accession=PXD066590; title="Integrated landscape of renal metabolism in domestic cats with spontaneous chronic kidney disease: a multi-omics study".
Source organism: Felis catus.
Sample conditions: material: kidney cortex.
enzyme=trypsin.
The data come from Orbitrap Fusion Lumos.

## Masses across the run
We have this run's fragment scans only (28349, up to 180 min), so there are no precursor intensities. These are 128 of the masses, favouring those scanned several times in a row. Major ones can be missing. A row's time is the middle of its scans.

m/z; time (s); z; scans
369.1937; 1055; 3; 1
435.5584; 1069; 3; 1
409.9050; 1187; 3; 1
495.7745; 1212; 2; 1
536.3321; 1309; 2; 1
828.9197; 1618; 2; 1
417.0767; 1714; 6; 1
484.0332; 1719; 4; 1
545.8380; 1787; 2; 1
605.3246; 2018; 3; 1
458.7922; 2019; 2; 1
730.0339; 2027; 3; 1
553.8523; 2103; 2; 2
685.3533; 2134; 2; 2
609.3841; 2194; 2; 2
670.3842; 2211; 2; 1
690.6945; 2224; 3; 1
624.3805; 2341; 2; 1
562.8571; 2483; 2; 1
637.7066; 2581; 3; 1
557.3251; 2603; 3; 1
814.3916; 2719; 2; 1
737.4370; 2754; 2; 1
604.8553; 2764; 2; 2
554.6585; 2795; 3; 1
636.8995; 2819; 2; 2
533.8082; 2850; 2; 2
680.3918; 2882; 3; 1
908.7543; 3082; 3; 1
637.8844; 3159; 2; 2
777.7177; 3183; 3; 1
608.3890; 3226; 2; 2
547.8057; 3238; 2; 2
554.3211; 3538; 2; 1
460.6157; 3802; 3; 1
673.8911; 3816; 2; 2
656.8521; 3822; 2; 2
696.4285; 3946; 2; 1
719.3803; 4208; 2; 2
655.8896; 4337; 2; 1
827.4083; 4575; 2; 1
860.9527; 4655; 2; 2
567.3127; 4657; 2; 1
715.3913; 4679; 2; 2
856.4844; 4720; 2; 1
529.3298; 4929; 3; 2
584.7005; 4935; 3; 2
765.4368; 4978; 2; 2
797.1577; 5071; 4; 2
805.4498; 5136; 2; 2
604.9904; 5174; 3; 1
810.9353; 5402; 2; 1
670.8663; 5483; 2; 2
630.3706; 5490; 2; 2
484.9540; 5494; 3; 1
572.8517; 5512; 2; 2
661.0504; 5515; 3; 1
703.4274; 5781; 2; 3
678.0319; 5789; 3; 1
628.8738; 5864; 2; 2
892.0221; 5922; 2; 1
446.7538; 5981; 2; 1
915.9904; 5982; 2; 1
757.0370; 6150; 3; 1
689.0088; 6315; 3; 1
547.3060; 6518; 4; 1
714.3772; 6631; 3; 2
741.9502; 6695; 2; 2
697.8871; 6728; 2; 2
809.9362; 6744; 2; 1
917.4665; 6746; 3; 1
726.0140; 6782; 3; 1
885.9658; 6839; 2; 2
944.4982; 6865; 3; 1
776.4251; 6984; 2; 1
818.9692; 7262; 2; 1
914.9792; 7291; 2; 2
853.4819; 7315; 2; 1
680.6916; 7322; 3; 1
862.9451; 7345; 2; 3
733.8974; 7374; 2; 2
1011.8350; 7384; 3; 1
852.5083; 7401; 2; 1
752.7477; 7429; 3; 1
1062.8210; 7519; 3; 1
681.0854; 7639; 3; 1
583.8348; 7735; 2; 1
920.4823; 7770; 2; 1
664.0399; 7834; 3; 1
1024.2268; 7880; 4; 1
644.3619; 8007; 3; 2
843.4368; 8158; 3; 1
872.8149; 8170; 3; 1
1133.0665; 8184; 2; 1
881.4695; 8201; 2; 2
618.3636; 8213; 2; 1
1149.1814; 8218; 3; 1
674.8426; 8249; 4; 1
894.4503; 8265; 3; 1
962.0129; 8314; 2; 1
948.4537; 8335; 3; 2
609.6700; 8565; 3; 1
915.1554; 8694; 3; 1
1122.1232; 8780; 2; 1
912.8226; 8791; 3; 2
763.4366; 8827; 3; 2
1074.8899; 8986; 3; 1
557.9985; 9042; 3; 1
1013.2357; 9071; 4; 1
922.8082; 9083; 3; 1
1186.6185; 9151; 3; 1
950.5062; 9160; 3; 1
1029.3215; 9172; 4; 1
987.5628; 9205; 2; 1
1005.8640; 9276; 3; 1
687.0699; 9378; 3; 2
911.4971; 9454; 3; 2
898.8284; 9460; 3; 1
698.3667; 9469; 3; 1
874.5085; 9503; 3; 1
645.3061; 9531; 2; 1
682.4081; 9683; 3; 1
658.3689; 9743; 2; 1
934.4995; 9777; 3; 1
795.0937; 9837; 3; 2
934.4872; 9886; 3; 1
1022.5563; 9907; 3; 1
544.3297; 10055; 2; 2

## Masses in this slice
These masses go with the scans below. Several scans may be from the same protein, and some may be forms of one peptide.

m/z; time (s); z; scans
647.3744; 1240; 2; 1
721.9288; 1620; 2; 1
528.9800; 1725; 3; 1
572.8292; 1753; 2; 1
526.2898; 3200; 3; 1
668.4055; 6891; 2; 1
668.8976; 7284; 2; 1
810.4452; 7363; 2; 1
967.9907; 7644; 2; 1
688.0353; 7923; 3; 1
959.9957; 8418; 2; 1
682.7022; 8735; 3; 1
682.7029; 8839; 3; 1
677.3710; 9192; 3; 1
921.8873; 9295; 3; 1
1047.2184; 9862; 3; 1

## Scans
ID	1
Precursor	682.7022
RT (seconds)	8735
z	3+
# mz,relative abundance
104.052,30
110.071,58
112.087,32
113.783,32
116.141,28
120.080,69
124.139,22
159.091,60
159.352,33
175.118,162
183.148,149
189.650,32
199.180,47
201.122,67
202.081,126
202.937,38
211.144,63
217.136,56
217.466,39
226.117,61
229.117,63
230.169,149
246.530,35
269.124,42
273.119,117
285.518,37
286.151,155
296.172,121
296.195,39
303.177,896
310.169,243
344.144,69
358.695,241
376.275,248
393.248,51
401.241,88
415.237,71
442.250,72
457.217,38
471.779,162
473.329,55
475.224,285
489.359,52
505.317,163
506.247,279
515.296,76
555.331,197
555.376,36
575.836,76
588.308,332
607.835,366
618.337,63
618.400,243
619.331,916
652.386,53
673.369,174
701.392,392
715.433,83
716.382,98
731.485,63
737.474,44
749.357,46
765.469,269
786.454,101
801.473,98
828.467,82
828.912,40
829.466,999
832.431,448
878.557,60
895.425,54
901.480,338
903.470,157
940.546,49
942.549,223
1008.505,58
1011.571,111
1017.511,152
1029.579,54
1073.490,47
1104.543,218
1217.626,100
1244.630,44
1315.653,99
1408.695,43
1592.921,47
Call: (tmt)-M(ox)ELPIISNAMLIGDQR (confidence 0.99)
Source protein: Long-chain-fatty-acid--CoA ligase ACSBG1 (ACSBG1, A0ABI7Z3X1)
What each peak is: {"829.466": "b5", "619.331": "b3", "303.177": "y2", "832.431": "y7", "701.392": "y6", "588.308": "y5", "475.224": "y4", "506.247": "b2", "765.469": "b5-64", "942.549": "b6", "1104.543": "y10", "555.331": "b3-64", "175.118": "y1", "903.470": "y8", "286.151": "y2-17", "1017.511": "y9", "230.169": "intact tag", "183.148": "internal-LP-28", "202.081": "internal-SN", "273.119": "internal-SNA", "1011.571": "b7-18", "1217.626": "y11", "716.382": "b4", "801.473": "a5", "442.250": "b2-64", "415.237": "internal-MLIG", "201.122": "internal-IS", "211.144": "internal-LP", "878.557": "b6-64", "1029.579": "b7", "652.386": "b4-64", "457.217": "y4-18", "112.087": "immonium R-17", "104.052": "immonium M"}

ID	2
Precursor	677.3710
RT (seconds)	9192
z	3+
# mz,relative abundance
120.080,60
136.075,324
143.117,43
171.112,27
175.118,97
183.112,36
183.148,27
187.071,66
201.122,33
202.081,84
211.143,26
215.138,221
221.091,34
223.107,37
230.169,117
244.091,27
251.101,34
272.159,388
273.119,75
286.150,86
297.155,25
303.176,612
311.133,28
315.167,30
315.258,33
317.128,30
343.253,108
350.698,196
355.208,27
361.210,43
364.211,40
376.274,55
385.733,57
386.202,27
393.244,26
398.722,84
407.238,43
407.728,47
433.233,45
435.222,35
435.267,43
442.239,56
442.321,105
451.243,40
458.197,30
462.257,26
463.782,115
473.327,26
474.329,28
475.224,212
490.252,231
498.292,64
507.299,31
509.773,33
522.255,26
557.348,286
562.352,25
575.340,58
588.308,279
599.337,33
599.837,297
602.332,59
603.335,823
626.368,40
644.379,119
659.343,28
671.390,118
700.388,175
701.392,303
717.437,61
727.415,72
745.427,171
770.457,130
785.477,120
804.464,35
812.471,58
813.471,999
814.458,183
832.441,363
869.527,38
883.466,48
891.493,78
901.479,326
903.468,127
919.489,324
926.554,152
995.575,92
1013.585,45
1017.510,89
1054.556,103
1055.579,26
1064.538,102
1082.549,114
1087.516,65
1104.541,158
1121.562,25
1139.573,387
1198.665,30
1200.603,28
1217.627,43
Against scan 1, this peptide measures about 15.99 Da lighter. Recurring here: that scan's y2, y4, y5, y6, y8, y9, y10 and y11. Moved by the same mass: that scan's b2 to 490.252, b3 to 603.335, b4 to 700.388, b5 to 813.471, b6 to 926.554.
Call: (tmt)-MELPIISNAMLIGDQR (confidence 0.99)
Source protein: Long-chain-fatty-acid--CoA ligase ACSBG1 (ACSBG1, A0ABI7Z3X1)
What each peak is: {"813.471": "b5", "603.335": "b3", "303.176": "y2", "701.392": "y6", "588.308": "y5", "490.252": "b2", "475.224": "y4", "700.388": "b4", "1104.541": "y10", "926.554": "b6", "903.468": "y8", "785.477": "a5", "230.169": "intact tag", "175.118": "y1", "995.575": "b7-18", "1017.510": "y9", "286.150": "y2-17", "202.081": "internal-SN", "273.119": "internal-SNA", "1087.516": "y10-17", "575.340": "a3", "1013.585": "b7", "143.117": "internal-IG-28", "361.210": "b1", "1217.627": "y11", "183.112": "internal-IS-18", "201.122": "internal-IS", "458.197": "y4-17", "315.167": "internal-ISN", "317.128": "internal-NAM", "1198.665": "b9", "1200.603": "y11-17", "183.148": "internal-LP-28", "171.112": "internal-IG", "386.202": "internal-ISNA", "244.091": "internal-DQ", "211.143": "internal-LP", "462.257": "a2", "297.155": "internal-ISN-18"}

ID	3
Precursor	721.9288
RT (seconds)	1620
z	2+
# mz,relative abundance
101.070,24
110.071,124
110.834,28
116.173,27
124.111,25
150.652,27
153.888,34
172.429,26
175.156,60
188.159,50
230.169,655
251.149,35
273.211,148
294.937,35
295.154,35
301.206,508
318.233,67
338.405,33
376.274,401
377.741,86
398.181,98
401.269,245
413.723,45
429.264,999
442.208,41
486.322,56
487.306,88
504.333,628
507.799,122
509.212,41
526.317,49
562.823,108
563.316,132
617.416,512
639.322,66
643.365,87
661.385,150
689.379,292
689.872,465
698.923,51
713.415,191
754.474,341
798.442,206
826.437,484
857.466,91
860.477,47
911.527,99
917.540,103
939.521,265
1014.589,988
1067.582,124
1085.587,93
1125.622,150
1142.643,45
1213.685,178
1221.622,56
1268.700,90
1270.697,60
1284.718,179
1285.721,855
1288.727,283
Call: (tmt)-AQPYHIQK(tmt) (confidence 0.99)
Source protein: Long-chain-fatty-acid--CoA ligase ACSBG1 (ACSBG1, A0ABI7Z3X1)
What each peak is: {"429.264": "b2", "1014.589": "y6", "230.169": "intact tag", "504.333": "y2", "617.416": "y3", "301.206": "b1", "826.437": "b5", "376.274": "y1", "754.474": "y4", "689.379": "b4", "939.521": "b6", "401.269": "a2", "798.442": "a5", "713.415": "p-17^2", "661.385": "a4", "1125.622": "y7-17", "273.211": "a1", "563.316": "y7-17^2", "1067.582": "b7", "110.071": "immonium H", "507.799": "y6^2", "917.540": "y5", "911.527": "a6", "398.181": "internal-PYH", "487.306": "y2-17", "377.741": "y4^2", "639.322": "internal-PYHIQ", "486.322": "y2-18", "526.317": "b3", "1142.643": "y7", "413.723": "b5^2", "251.149": "internal-HI", "101.070": "immonium Q"}

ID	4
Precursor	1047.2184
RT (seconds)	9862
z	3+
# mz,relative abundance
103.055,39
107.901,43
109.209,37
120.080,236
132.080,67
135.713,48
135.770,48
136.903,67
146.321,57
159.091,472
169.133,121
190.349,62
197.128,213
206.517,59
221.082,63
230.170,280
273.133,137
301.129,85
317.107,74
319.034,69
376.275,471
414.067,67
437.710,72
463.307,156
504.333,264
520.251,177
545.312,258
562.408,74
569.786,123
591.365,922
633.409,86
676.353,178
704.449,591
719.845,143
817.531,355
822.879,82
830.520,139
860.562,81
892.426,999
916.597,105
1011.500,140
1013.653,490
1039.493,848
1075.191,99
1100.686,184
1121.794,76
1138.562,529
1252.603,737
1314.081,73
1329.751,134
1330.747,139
Call: (tmt)-TVDMTDFVNWATSLNDSPVLISQK(tmt) (confidence 0.99)
Source protein: Complement component C9 (C9, A0ABI8A5A3)
What each peak is: {"892.426": "b6", "591.365": "y3", "1039.493": "b7", "1252.603": "b9", "704.449": "y4", "1138.562": "b8", "1013.653": "y7", "159.091": "immonium W", "376.275": "y1", "817.531": "y5", "230.170": "intact tag", "504.333": "y2", "545.312": "b3", "120.080": "immonium F", "197.128": "internal-PV", "1100.686": "y8", "676.353": "b4", "1011.500": "a7", "1330.747": "y10+i", "273.133": "internal-NW-28", "1329.751": "y10", "169.133": "internal-PV-28", "916.597": "y6", "301.129": "internal-NW", "317.107": "internal-NDS"}

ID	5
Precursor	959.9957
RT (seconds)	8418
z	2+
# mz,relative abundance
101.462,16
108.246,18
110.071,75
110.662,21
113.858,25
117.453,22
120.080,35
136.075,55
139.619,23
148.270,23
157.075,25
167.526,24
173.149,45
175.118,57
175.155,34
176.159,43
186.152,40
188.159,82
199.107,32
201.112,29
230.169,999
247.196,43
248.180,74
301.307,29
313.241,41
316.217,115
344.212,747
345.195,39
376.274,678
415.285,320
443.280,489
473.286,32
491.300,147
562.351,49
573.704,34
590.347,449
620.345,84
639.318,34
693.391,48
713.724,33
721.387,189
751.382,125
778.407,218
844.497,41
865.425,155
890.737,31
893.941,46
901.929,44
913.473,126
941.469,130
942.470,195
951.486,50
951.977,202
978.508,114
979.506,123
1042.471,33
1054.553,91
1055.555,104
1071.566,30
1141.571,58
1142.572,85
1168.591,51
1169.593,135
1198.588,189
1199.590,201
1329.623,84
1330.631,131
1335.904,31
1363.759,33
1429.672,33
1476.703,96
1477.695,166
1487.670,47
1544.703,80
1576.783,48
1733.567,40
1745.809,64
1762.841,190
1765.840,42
Call: (tmt)-NVFMGYLNMEDK(tmt) (confidence 0.99)
Source protein: Long-chain-fatty-acid--CoA ligase ACSBG1 (ACSBG1, A0ABI7Z3X1)
What each peak is: {"230.169": "intact tag", "344.212": "b1", "376.274": "y1", "443.280": "b2", "590.347": "b3", "415.285": "a2", "778.407": "b5", "1199.590": "y8+i", "721.387": "b4", "1198.588": "y8", "1477.695": "y10+i", "865.425": "y5", "491.300": "y2", "1330.631": "y9+i", "941.469": "b6", "913.473": "a6", "751.382": "y4", "979.506": "y6+i", "316.217": "a1", "978.508": "y6", "1055.555": "b7+i", "1476.703": "y10", "1054.553": "b7", "620.345": "y3", "1329.623": "y9", "1141.571": "y7", "136.075": "immonium Y", "1168.591": "b8", "562.351": "a3", "693.391": "a4", "120.080": "immonium F", "473.286": "y2-18"}

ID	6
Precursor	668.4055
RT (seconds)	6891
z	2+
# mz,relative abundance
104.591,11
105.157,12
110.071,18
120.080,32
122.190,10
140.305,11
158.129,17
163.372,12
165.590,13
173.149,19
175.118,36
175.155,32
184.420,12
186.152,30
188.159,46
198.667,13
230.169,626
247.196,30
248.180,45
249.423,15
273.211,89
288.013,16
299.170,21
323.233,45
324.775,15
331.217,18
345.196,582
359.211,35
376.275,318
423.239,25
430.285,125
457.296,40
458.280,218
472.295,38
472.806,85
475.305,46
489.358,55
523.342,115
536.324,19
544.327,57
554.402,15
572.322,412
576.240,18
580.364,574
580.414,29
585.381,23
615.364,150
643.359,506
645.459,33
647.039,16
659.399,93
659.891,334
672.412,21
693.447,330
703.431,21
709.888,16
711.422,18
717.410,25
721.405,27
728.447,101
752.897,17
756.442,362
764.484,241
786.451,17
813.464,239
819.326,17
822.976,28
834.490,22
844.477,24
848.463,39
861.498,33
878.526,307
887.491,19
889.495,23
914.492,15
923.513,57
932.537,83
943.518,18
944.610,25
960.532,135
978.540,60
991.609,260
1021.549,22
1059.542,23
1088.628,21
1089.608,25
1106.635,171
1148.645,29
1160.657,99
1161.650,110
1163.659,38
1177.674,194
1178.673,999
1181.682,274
Call: (tmt)-DLNALGFK(tmt) (confidence 0.99)
Source protein: Long-chain-fatty-acid--CoA ligase ACSBG1 (ACSBG1, A0ABI7Z3X1)
What each peak is: {"230.169": "intact tag", "345.196": "b1", "580.364": "y3", "643.359": "b4", "572.322": "b3", "756.442": "b5", "659.891": "p-17^2", "693.447": "y4", "376.275": "y1", "878.526": "y6", "991.609": "y7", "764.484": "y5", "813.464": "b6", "458.280": "b2", "615.364": "a4", "960.532": "b7", "430.285": "a2", "523.342": "y2", "728.447": "a5", "659.399": "p-18^2", "932.537": "a7", "544.327": "a3", "861.498": "y6-17", "120.080": "immonium F", "299.170": "internal-LNA"}

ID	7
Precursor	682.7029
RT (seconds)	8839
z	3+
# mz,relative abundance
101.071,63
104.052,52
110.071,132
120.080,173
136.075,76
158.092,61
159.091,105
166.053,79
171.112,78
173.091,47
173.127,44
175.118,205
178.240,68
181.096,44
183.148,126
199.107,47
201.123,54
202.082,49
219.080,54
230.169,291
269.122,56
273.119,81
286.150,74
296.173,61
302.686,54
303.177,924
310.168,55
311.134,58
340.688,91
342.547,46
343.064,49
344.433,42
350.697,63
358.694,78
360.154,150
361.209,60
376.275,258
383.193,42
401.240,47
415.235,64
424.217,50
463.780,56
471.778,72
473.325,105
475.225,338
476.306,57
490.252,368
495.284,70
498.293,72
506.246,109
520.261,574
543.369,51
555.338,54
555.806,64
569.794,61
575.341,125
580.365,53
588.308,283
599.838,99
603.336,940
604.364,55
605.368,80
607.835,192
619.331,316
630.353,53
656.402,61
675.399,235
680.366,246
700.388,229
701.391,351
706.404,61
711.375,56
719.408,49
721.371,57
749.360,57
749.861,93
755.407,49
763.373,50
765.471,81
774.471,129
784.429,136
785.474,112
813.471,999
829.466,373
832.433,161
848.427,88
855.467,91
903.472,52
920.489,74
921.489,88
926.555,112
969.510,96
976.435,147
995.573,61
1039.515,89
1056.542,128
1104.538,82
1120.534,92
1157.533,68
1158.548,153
Same precursor as scan 1, but 2 min later. A modification may sit on another residue here, which would move the fragments between the two sites. Recurring here: that scan's y1, y2, y4, y5 and y6.
Call: (tmt)-MELPIISNAM(ox)LIGDQR (confidence 0.99)
Source protein: Long-chain-fatty-acid--CoA ligase ACSBG1 (ACSBG1, A0ABI7Z3X1)
What each peak is: {"813.471": "b5", "603.336": "b3", "303.177": "y2", "490.252": "b2", "701.391": "y6", "475.225": "y4", "230.169": "intact tag", "588.308": "y5", "700.388": "b4", "175.118": "y1", "784.429": "y7-64", "1056.542": "y10-64", "575.341": "a3", "785.474": "a5", "926.555": "b6", "969.510": "y9-64", "1120.534": "y10", "855.467": "y8-64", "848.427": "y7", "273.119": "internal-SNA", "286.150": "y2-17", "101.071": "immonium Q", "158.092": "y1-17", "995.573": "b7-18", "361.209": "b1", "104.052": "immonium M"}

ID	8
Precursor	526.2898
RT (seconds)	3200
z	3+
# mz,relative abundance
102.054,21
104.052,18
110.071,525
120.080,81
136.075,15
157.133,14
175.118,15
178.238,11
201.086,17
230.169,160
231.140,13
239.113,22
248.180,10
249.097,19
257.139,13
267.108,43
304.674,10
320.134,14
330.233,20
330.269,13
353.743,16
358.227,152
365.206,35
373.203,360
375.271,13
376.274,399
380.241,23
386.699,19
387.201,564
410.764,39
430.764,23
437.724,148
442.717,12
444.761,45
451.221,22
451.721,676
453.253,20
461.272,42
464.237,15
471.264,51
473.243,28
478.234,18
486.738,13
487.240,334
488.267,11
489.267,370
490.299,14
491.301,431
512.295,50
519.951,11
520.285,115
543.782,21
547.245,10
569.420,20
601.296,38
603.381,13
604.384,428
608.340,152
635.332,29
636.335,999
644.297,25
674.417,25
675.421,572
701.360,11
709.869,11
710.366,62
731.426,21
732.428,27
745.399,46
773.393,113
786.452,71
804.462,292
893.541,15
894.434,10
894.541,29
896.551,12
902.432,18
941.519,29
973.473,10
Call: (tmt)-QMFHEALDK(tmt) (confidence 0.99)
Source protein: Long-chain-fatty-acid--CoA ligase ACSBG1 (ACSBG1, A0ABI7Z3X1)
What each peak is: {"636.335": "b3", "451.721": "b5^2", "675.421": "y4", "387.201": "b4^2", "110.071": "immonium H", "491.301": "y2", "604.384": "y3", "376.274": "y1", "489.267": "b2", "487.240": "b6^2", "804.462": "y5", "230.169": "intact tag", "358.227": "b1", "608.340": "a3", "520.285": "p-18^3", "773.393": "b4", "120.080": "immonium F", "786.452": "y5-18", "471.264": "y6^2", "745.399": "a4", "267.108": "internal-HE", "461.272": "a2", "601.296": "b8^2", "941.519": "y6", "239.113": "internal-HE-28", "102.054": "immonium E", "543.782": "b7^2", "330.233": "a1", "249.097": "internal-HE-18", "478.234": "b6-18^2", "104.052": "immonium M", "902.432": "b5", "201.086": "internal-EA", "442.717": "b5-18^2", "973.473": "b6"}

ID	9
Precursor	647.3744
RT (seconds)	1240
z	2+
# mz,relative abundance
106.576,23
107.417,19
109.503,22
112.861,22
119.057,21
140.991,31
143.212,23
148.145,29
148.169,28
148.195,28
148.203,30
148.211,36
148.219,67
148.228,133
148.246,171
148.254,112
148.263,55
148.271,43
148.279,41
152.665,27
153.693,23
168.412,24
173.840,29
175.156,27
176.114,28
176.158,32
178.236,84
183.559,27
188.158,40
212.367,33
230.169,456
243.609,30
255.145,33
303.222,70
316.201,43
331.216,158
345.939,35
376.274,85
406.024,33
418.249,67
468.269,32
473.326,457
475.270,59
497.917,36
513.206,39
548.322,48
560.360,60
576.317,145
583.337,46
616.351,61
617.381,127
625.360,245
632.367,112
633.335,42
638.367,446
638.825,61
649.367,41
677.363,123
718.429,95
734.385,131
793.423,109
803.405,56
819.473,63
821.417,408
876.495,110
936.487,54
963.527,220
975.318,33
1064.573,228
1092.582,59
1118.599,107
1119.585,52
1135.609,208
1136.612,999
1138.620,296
Call: (tmt)-TSGTTGSPK(tmt) (confidence 0.99)
Source protein: Long-chain-fatty-acid--CoA ligase ACSBG1 (ACSBG1, A0ABI7Z3X1)
What each peak is: {"473.326": "y2", "230.169": "intact tag", "638.367": "p-18^2", "821.417": "b7", "963.527": "y8", "331.216": "b1", "576.317": "b4", "734.385": "b6", "617.381": "y4", "677.363": "b5", "876.495": "y7", "793.423": "a7", "718.429": "y5", "376.274": "y1", "303.222": "a1", "418.249": "b2", "819.473": "y6", "560.360": "y3", "475.270": "b3", "803.405": "b7-18", "548.322": "a4", "649.367": "a5"}

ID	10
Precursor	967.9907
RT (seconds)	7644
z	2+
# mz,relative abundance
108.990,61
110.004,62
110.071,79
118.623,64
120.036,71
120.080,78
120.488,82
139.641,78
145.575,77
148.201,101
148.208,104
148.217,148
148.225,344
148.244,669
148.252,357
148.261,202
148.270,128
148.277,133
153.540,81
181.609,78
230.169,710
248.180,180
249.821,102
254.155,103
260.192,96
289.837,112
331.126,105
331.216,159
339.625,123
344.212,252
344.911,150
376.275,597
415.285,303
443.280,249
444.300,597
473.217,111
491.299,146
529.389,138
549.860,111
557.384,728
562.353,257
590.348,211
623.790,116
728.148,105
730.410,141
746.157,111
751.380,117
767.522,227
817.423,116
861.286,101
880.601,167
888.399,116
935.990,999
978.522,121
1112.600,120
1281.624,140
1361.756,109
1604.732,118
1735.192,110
Compared with scan 5, the neutral mass is about 15.99 Da heavier. The peaks in common include that scan's b1, b2, b3, y1, y2 and y4.
Call: (tmt)-NVFM(ox)GYLNMEDK(tmt) (confidence 0.99)
Source protein: Long-chain-fatty-acid--CoA ligase ACSBG1 (ACSBG1, A0ABI7Z3X1)
What each peak is: {"935.990": "p-64^2", "230.169": "intact tag", "376.275": "y1", "415.285": "a2", "562.353": "a3", "344.212": "b1", "443.280": "b2", "590.348": "b3", "491.299": "y2", "730.410": "b5-64", "1281.624": "y9-64", "751.380": "y4", "120.080": "immonium F"}

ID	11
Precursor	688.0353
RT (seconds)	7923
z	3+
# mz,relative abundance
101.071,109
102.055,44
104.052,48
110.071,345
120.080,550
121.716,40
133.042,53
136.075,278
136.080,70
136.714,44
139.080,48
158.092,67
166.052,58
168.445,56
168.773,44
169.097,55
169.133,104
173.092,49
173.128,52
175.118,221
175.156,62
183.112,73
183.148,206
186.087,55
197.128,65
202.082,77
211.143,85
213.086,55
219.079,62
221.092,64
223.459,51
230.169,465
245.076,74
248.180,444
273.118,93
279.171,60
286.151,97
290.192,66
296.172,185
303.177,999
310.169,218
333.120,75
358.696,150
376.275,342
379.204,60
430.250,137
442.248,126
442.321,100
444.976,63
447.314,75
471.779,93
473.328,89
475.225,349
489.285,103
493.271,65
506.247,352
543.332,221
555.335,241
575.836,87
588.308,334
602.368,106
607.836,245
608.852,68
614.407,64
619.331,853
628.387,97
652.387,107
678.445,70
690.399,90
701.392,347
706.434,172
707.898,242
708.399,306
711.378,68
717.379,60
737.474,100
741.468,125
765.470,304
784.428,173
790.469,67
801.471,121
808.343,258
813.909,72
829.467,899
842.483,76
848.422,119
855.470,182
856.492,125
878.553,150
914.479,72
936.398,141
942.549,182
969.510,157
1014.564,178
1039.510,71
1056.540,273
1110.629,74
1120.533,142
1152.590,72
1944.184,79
Compared with scan 7, this peptide measures about 16.00 Da heavier. Shared peaks include that scan's y1, y2, y4, y5, y6, y7 and y10. Moved by the same mass: scan 7's b2 to 506.247, b3 to 619.331, b5 to 829.467, b6 to 942.549.
Call: (tmt)-M(ox)ELPIISNAM(ox)LIGDQR (confidence 0.99)
Source protein: Long-chain-fatty-acid--CoA ligase ACSBG1 (ACSBG1, A0ABI7Z3X1)
What each peak is: {"303.177": "y2", "829.467": "b5", "619.331": "b3", "230.169": "intact tag", "506.247": "b2", "475.225": "y4", "701.392": "y6", "588.308": "y5", "765.470": "b5-64", "1056.540": "y10-64", "555.335": "b3-64", "175.118": "y1", "855.470": "y8-64", "942.549": "b6", "784.428": "y7-64", "969.510": "y9-64", "878.553": "b6-64", "1120.533": "y10", "442.248": "b2-64", "801.471": "a5", "848.422": "y7", "101.071": "immonium Q", "652.387": "b4-64", "286.151": "y2-17", "273.118": "internal-SNA", "333.120": "internal-NAM(ox)", "158.092": "y1-17", "104.052": "immonium M", "102.055": "immonium E"}

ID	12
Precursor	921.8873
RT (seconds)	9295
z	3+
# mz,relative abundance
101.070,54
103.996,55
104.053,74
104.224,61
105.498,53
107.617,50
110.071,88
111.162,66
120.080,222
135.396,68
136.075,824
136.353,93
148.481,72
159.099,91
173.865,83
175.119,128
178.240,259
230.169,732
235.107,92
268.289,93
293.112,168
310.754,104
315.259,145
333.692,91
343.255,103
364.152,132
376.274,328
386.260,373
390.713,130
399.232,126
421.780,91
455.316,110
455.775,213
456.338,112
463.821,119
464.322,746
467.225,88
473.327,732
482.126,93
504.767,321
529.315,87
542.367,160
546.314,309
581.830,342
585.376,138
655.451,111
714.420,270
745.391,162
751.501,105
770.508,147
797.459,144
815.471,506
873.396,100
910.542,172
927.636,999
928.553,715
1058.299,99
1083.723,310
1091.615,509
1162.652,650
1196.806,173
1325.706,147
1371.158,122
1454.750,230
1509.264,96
Call: (tmt)-ILEETLYAYELLGVPK(tmt)PK(tmt) (confidence 0.99)
Source protein: Dihydroxyacetone phosphate acyltransferase (GNPAT, A0ABI7XL19)
What each peak is: {"927.636": "y4", "136.075": "immonium Y", "464.322": "y4^2", "230.169": "intact tag", "473.327": "y2", "928.553": "b6", "1162.652": "b8", "1091.615": "b7", "815.471": "b5", "376.274": "y1", "1083.723": "y6", "714.420": "b4", "1454.750": "b10", "1196.806": "y7", "910.542": "b6-18", "293.112": "internal-YE", "542.367": "y6^2", "1325.706": "b9", "315.259": "a1", "797.459": "b5-18", "585.376": "b3", "364.152": "internal-AYE", "456.338": "b2", "655.451": "y8^2", "455.316": "y2-18", "343.255": "b1", "235.107": "internal-YA"}

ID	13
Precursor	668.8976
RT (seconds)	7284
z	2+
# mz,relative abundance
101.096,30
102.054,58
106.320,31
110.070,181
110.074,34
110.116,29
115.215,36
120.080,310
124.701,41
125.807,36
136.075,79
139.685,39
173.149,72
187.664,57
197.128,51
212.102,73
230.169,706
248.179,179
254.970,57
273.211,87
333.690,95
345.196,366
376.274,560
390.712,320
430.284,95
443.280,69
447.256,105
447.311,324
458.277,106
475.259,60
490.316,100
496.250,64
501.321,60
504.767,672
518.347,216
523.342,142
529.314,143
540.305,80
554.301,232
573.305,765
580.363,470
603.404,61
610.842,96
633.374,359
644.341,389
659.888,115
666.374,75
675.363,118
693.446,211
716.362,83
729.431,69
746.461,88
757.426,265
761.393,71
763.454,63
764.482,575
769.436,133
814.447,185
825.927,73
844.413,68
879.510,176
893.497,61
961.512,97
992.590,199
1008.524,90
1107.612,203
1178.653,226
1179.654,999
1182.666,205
Compared with scan 6, the neutral mass is about 0.98 Da heavier. Shared peaks include that scan's b1, b2, y1, y2, y3, y4 and y5. Shifted by that mass: that scan's b3 to 573.305, b4 to 644.341, b5 to 757.426, b6 to 814.447, b7 to 961.512.
Call: (tmt)-DLN(deam)ALGFK(tmt) (confidence 0.99)
Source protein: Long-chain-fatty-acid--CoA ligase ACSBG1 (ACSBG1, A0ABI7Z3X1)
What each peak is: {"573.305": "b3", "230.169": "intact tag", "764.482": "y5", "376.274": "y1", "580.363": "y3", "644.341": "b4", "345.196": "b1", "120.080": "immonium F", "757.426": "b5", "693.446": "y4", "992.590": "y7", "814.447": "b6", "879.510": "y6", "523.342": "y2", "659.888": "p-18^2", "458.277": "b2", "961.512": "b7", "430.284": "a2", "729.431": "a5"}

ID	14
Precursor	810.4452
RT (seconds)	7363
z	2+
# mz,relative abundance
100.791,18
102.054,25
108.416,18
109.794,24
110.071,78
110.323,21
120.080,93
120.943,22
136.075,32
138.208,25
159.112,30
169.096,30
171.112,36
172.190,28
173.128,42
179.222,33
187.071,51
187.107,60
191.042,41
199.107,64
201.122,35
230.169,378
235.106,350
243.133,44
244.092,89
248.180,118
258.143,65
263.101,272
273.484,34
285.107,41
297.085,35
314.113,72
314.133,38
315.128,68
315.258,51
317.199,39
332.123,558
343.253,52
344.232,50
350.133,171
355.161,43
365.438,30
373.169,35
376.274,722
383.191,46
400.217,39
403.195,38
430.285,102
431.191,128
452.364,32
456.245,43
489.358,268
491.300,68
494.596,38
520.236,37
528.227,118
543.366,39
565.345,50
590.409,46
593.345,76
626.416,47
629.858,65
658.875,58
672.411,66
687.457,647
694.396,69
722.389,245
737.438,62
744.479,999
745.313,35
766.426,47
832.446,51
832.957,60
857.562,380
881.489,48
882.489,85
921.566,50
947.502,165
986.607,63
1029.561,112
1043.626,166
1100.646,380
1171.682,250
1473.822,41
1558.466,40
Call: DFSVAGGELGPTLK(tmt) (confidence 0.99)
Source protein: Long-chain-fatty-acid--CoA ligase ACSBG1 (ACSBG1, A0ABI7Z3X1)
What each peak is: {"744.479": "y5", "376.274": "y1", "687.457": "y4", "332.123": "b3-18", "857.562": "y6", "1100.646": "y9", "230.169": "intact tag", "235.106": "a2", "263.101": "b2", "489.358": "y2", "1171.682": "y10", "350.133": "b3", "1043.626": "y8", "431.191": "b4-18", "120.080": "immonium F", "244.092": "internal-GGE", "315.128": "internal-AGGE", "258.143": "internal-SVA", "199.107": "internal-PT", "986.607": "y7", "187.107": "internal-SV", "187.071": "internal-GE", "590.409": "y3", "243.133": "internal-EL", "520.236": "b5", "171.112": "internal-VA", "745.313": "b8-18", "169.096": "internal-SV-18", "159.112": "internal-SV-28", "102.054": "immonium E"}

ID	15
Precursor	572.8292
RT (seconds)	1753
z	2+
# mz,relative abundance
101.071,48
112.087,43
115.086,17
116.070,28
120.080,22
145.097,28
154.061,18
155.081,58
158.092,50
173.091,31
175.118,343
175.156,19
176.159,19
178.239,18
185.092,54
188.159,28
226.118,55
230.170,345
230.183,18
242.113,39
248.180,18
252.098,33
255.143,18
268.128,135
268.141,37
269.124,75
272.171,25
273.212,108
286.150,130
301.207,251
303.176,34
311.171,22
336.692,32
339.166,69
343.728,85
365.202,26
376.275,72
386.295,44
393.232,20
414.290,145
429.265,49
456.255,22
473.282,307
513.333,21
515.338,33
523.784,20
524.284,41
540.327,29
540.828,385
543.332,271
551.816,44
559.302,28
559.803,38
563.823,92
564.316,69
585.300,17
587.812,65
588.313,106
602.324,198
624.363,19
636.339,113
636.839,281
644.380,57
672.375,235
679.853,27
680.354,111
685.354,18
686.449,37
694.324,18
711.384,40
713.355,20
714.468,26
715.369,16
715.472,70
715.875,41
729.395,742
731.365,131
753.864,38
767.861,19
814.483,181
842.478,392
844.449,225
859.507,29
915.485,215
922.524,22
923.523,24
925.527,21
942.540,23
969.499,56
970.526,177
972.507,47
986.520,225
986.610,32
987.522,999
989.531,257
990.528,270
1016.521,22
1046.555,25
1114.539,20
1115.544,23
Call: (tmt)-AIEEGIQR (confidence 0.99)
Source protein: Long-chain-fatty-acid--CoA ligase ACSBG1 (ACSBG1, A0ABI7Z3X1)
What each peak is: {"729.395": "b5", "842.478": "b6", "230.170": "intact tag", "175.118": "y1", "473.282": "y4", "543.332": "b3", "301.207": "b1", "672.375": "b4", "844.449": "y7", "602.324": "y5", "814.483": "a6", "414.290": "b2", "731.365": "y6", "286.150": "y2-17", "273.212": "a1", "563.823": "p-18^2", "564.316": "p-17^2", "644.380": "a4", "158.092": "y1-17", "101.071": "immonium Q", "386.295": "a2", "112.087": "immonium R-17", "711.384": "b5-18", "303.176": "y2", "515.338": "a3", "456.255": "y4-17", "713.355": "y6-18", "585.300": "y5-17"}

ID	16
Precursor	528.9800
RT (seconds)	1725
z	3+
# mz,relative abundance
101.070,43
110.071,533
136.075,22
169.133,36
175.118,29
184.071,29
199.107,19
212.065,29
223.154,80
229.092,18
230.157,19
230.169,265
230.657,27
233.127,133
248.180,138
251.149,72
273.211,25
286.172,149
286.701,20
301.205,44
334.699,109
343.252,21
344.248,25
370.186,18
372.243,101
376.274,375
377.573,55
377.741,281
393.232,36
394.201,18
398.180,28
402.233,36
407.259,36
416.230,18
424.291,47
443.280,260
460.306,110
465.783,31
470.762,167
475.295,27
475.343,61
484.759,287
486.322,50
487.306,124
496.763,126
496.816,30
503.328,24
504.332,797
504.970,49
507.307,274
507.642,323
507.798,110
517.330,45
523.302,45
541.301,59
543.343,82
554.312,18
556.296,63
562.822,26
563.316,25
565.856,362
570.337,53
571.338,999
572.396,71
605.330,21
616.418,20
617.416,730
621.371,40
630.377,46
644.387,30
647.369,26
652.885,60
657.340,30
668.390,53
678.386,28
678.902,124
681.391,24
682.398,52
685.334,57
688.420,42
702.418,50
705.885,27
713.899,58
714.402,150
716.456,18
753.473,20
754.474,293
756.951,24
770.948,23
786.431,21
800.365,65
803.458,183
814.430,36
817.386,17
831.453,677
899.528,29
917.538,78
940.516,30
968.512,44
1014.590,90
Compared with scan 3, the neutral mass is about 142.08 Da heavier. Recurring here: scan 3's y1, y2, y3, y4, y4^2, y5, y6 and y6^2. Shifted by that mass, divided by the ion's charge: scan 3's b2 to 571.338 (b4 here), b3 to 668.390 (b5 here), b4 to 831.453 (b6 here), b5 to 968.512 (b7 here), b5^2 to 484.759 (b7^2 here).
Call: (tmt)-AAAQPYHIQK(tmt) (confidence 0.99)
Source protein: Long-chain-fatty-acid--CoA ligase ACSBG1 (ACSBG1, A0ABI7Z3X1)
What each peak is: {"571.338": "b4", "504.332": "y2", "617.416": "y3", "831.453": "b6", "110.071": "immonium H", "376.274": "y1", "754.474": "y4", "484.759": "b7^2", "377.741": "y4^2", "230.169": "intact tag", "443.280": "b3", "803.458": "a6", "487.306": "y2-17", "507.798": "y6^2", "372.243": "b2", "1014.590": "y6", "543.343": "a4", "223.154": "internal-HI-28", "917.538": "y5", "251.149": "internal-HI", "541.301": "b8^2", "668.390": "b5", "486.322": "y2-18", "523.302": "p-17^3", "301.205": "b1", "968.512": "b7", "101.070": "immonium Q", "814.430": "b6-17", "940.516": "a7", "398.180": "internal-PYH", "273.211": "a1", "563.316": "y7-17^2", "344.248": "a2", "136.075": "immonium Y", "605.330": "b9^2", "554.312": "b4-17"}

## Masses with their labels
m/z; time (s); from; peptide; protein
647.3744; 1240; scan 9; (tmt)-TSGTTGSPK(tmt); ACSBG1
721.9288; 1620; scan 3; (tmt)-AQPYHIQK(tmt); ACSBG1
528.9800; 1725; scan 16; (tmt)-AAAQPYHIQK(tmt); ACSBG1
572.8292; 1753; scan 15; (tmt)-AIEEGIQR; ACSBG1
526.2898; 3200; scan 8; (tmt)-QMFHEALDK(tmt); ACSBG1
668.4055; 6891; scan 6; (tmt)-DLNALGFK(tmt); ACSBG1
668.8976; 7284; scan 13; (tmt)-DLN(deam)ALGFK(tmt); ACSBG1
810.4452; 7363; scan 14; DFSVAGGELGPTLK(tmt); ACSBG1
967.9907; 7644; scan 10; (tmt)-NVFM(ox)GYLNMEDK(tmt); ACSBG1
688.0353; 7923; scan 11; (tmt)-M(ox)ELPIISNAM(ox)LIGDQR; ACSBG1
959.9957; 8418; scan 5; (tmt)-NVFMGYLNMEDK(tmt); ACSBG1
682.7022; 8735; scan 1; (tmt)-M(ox)ELPIISNAMLIGDQR; ACSBG1
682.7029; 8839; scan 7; (tmt)-MELPIISNAM(ox)LIGDQR; ACSBG1
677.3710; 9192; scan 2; (tmt)-MELPIISNAMLIGDQR; ACSBG1
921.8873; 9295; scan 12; (tmt)-ILEETLYAYELLGVPK(tmt)PK(tmt); GNPAT
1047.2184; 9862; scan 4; (tmt)-TVDMTDFVNWATSLNDSPVLISQK(tmt); Complement component C9 (A0ABI8A5A3)

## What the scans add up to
- Scans 1, 2, 3, 5, 6, 7, 8, 9, 10, 11, 13, 14, 15 and 16: 9 peptides of Long-chain-fatty-acid--CoA ligase ACSBG1 (ACSBG1, A0ABI7Z3X1). These scans cover residues 175-183, 186-193, 350-358, 592-603, 657-672, 728-735, 740-749 and 756-769 of its 792 residues.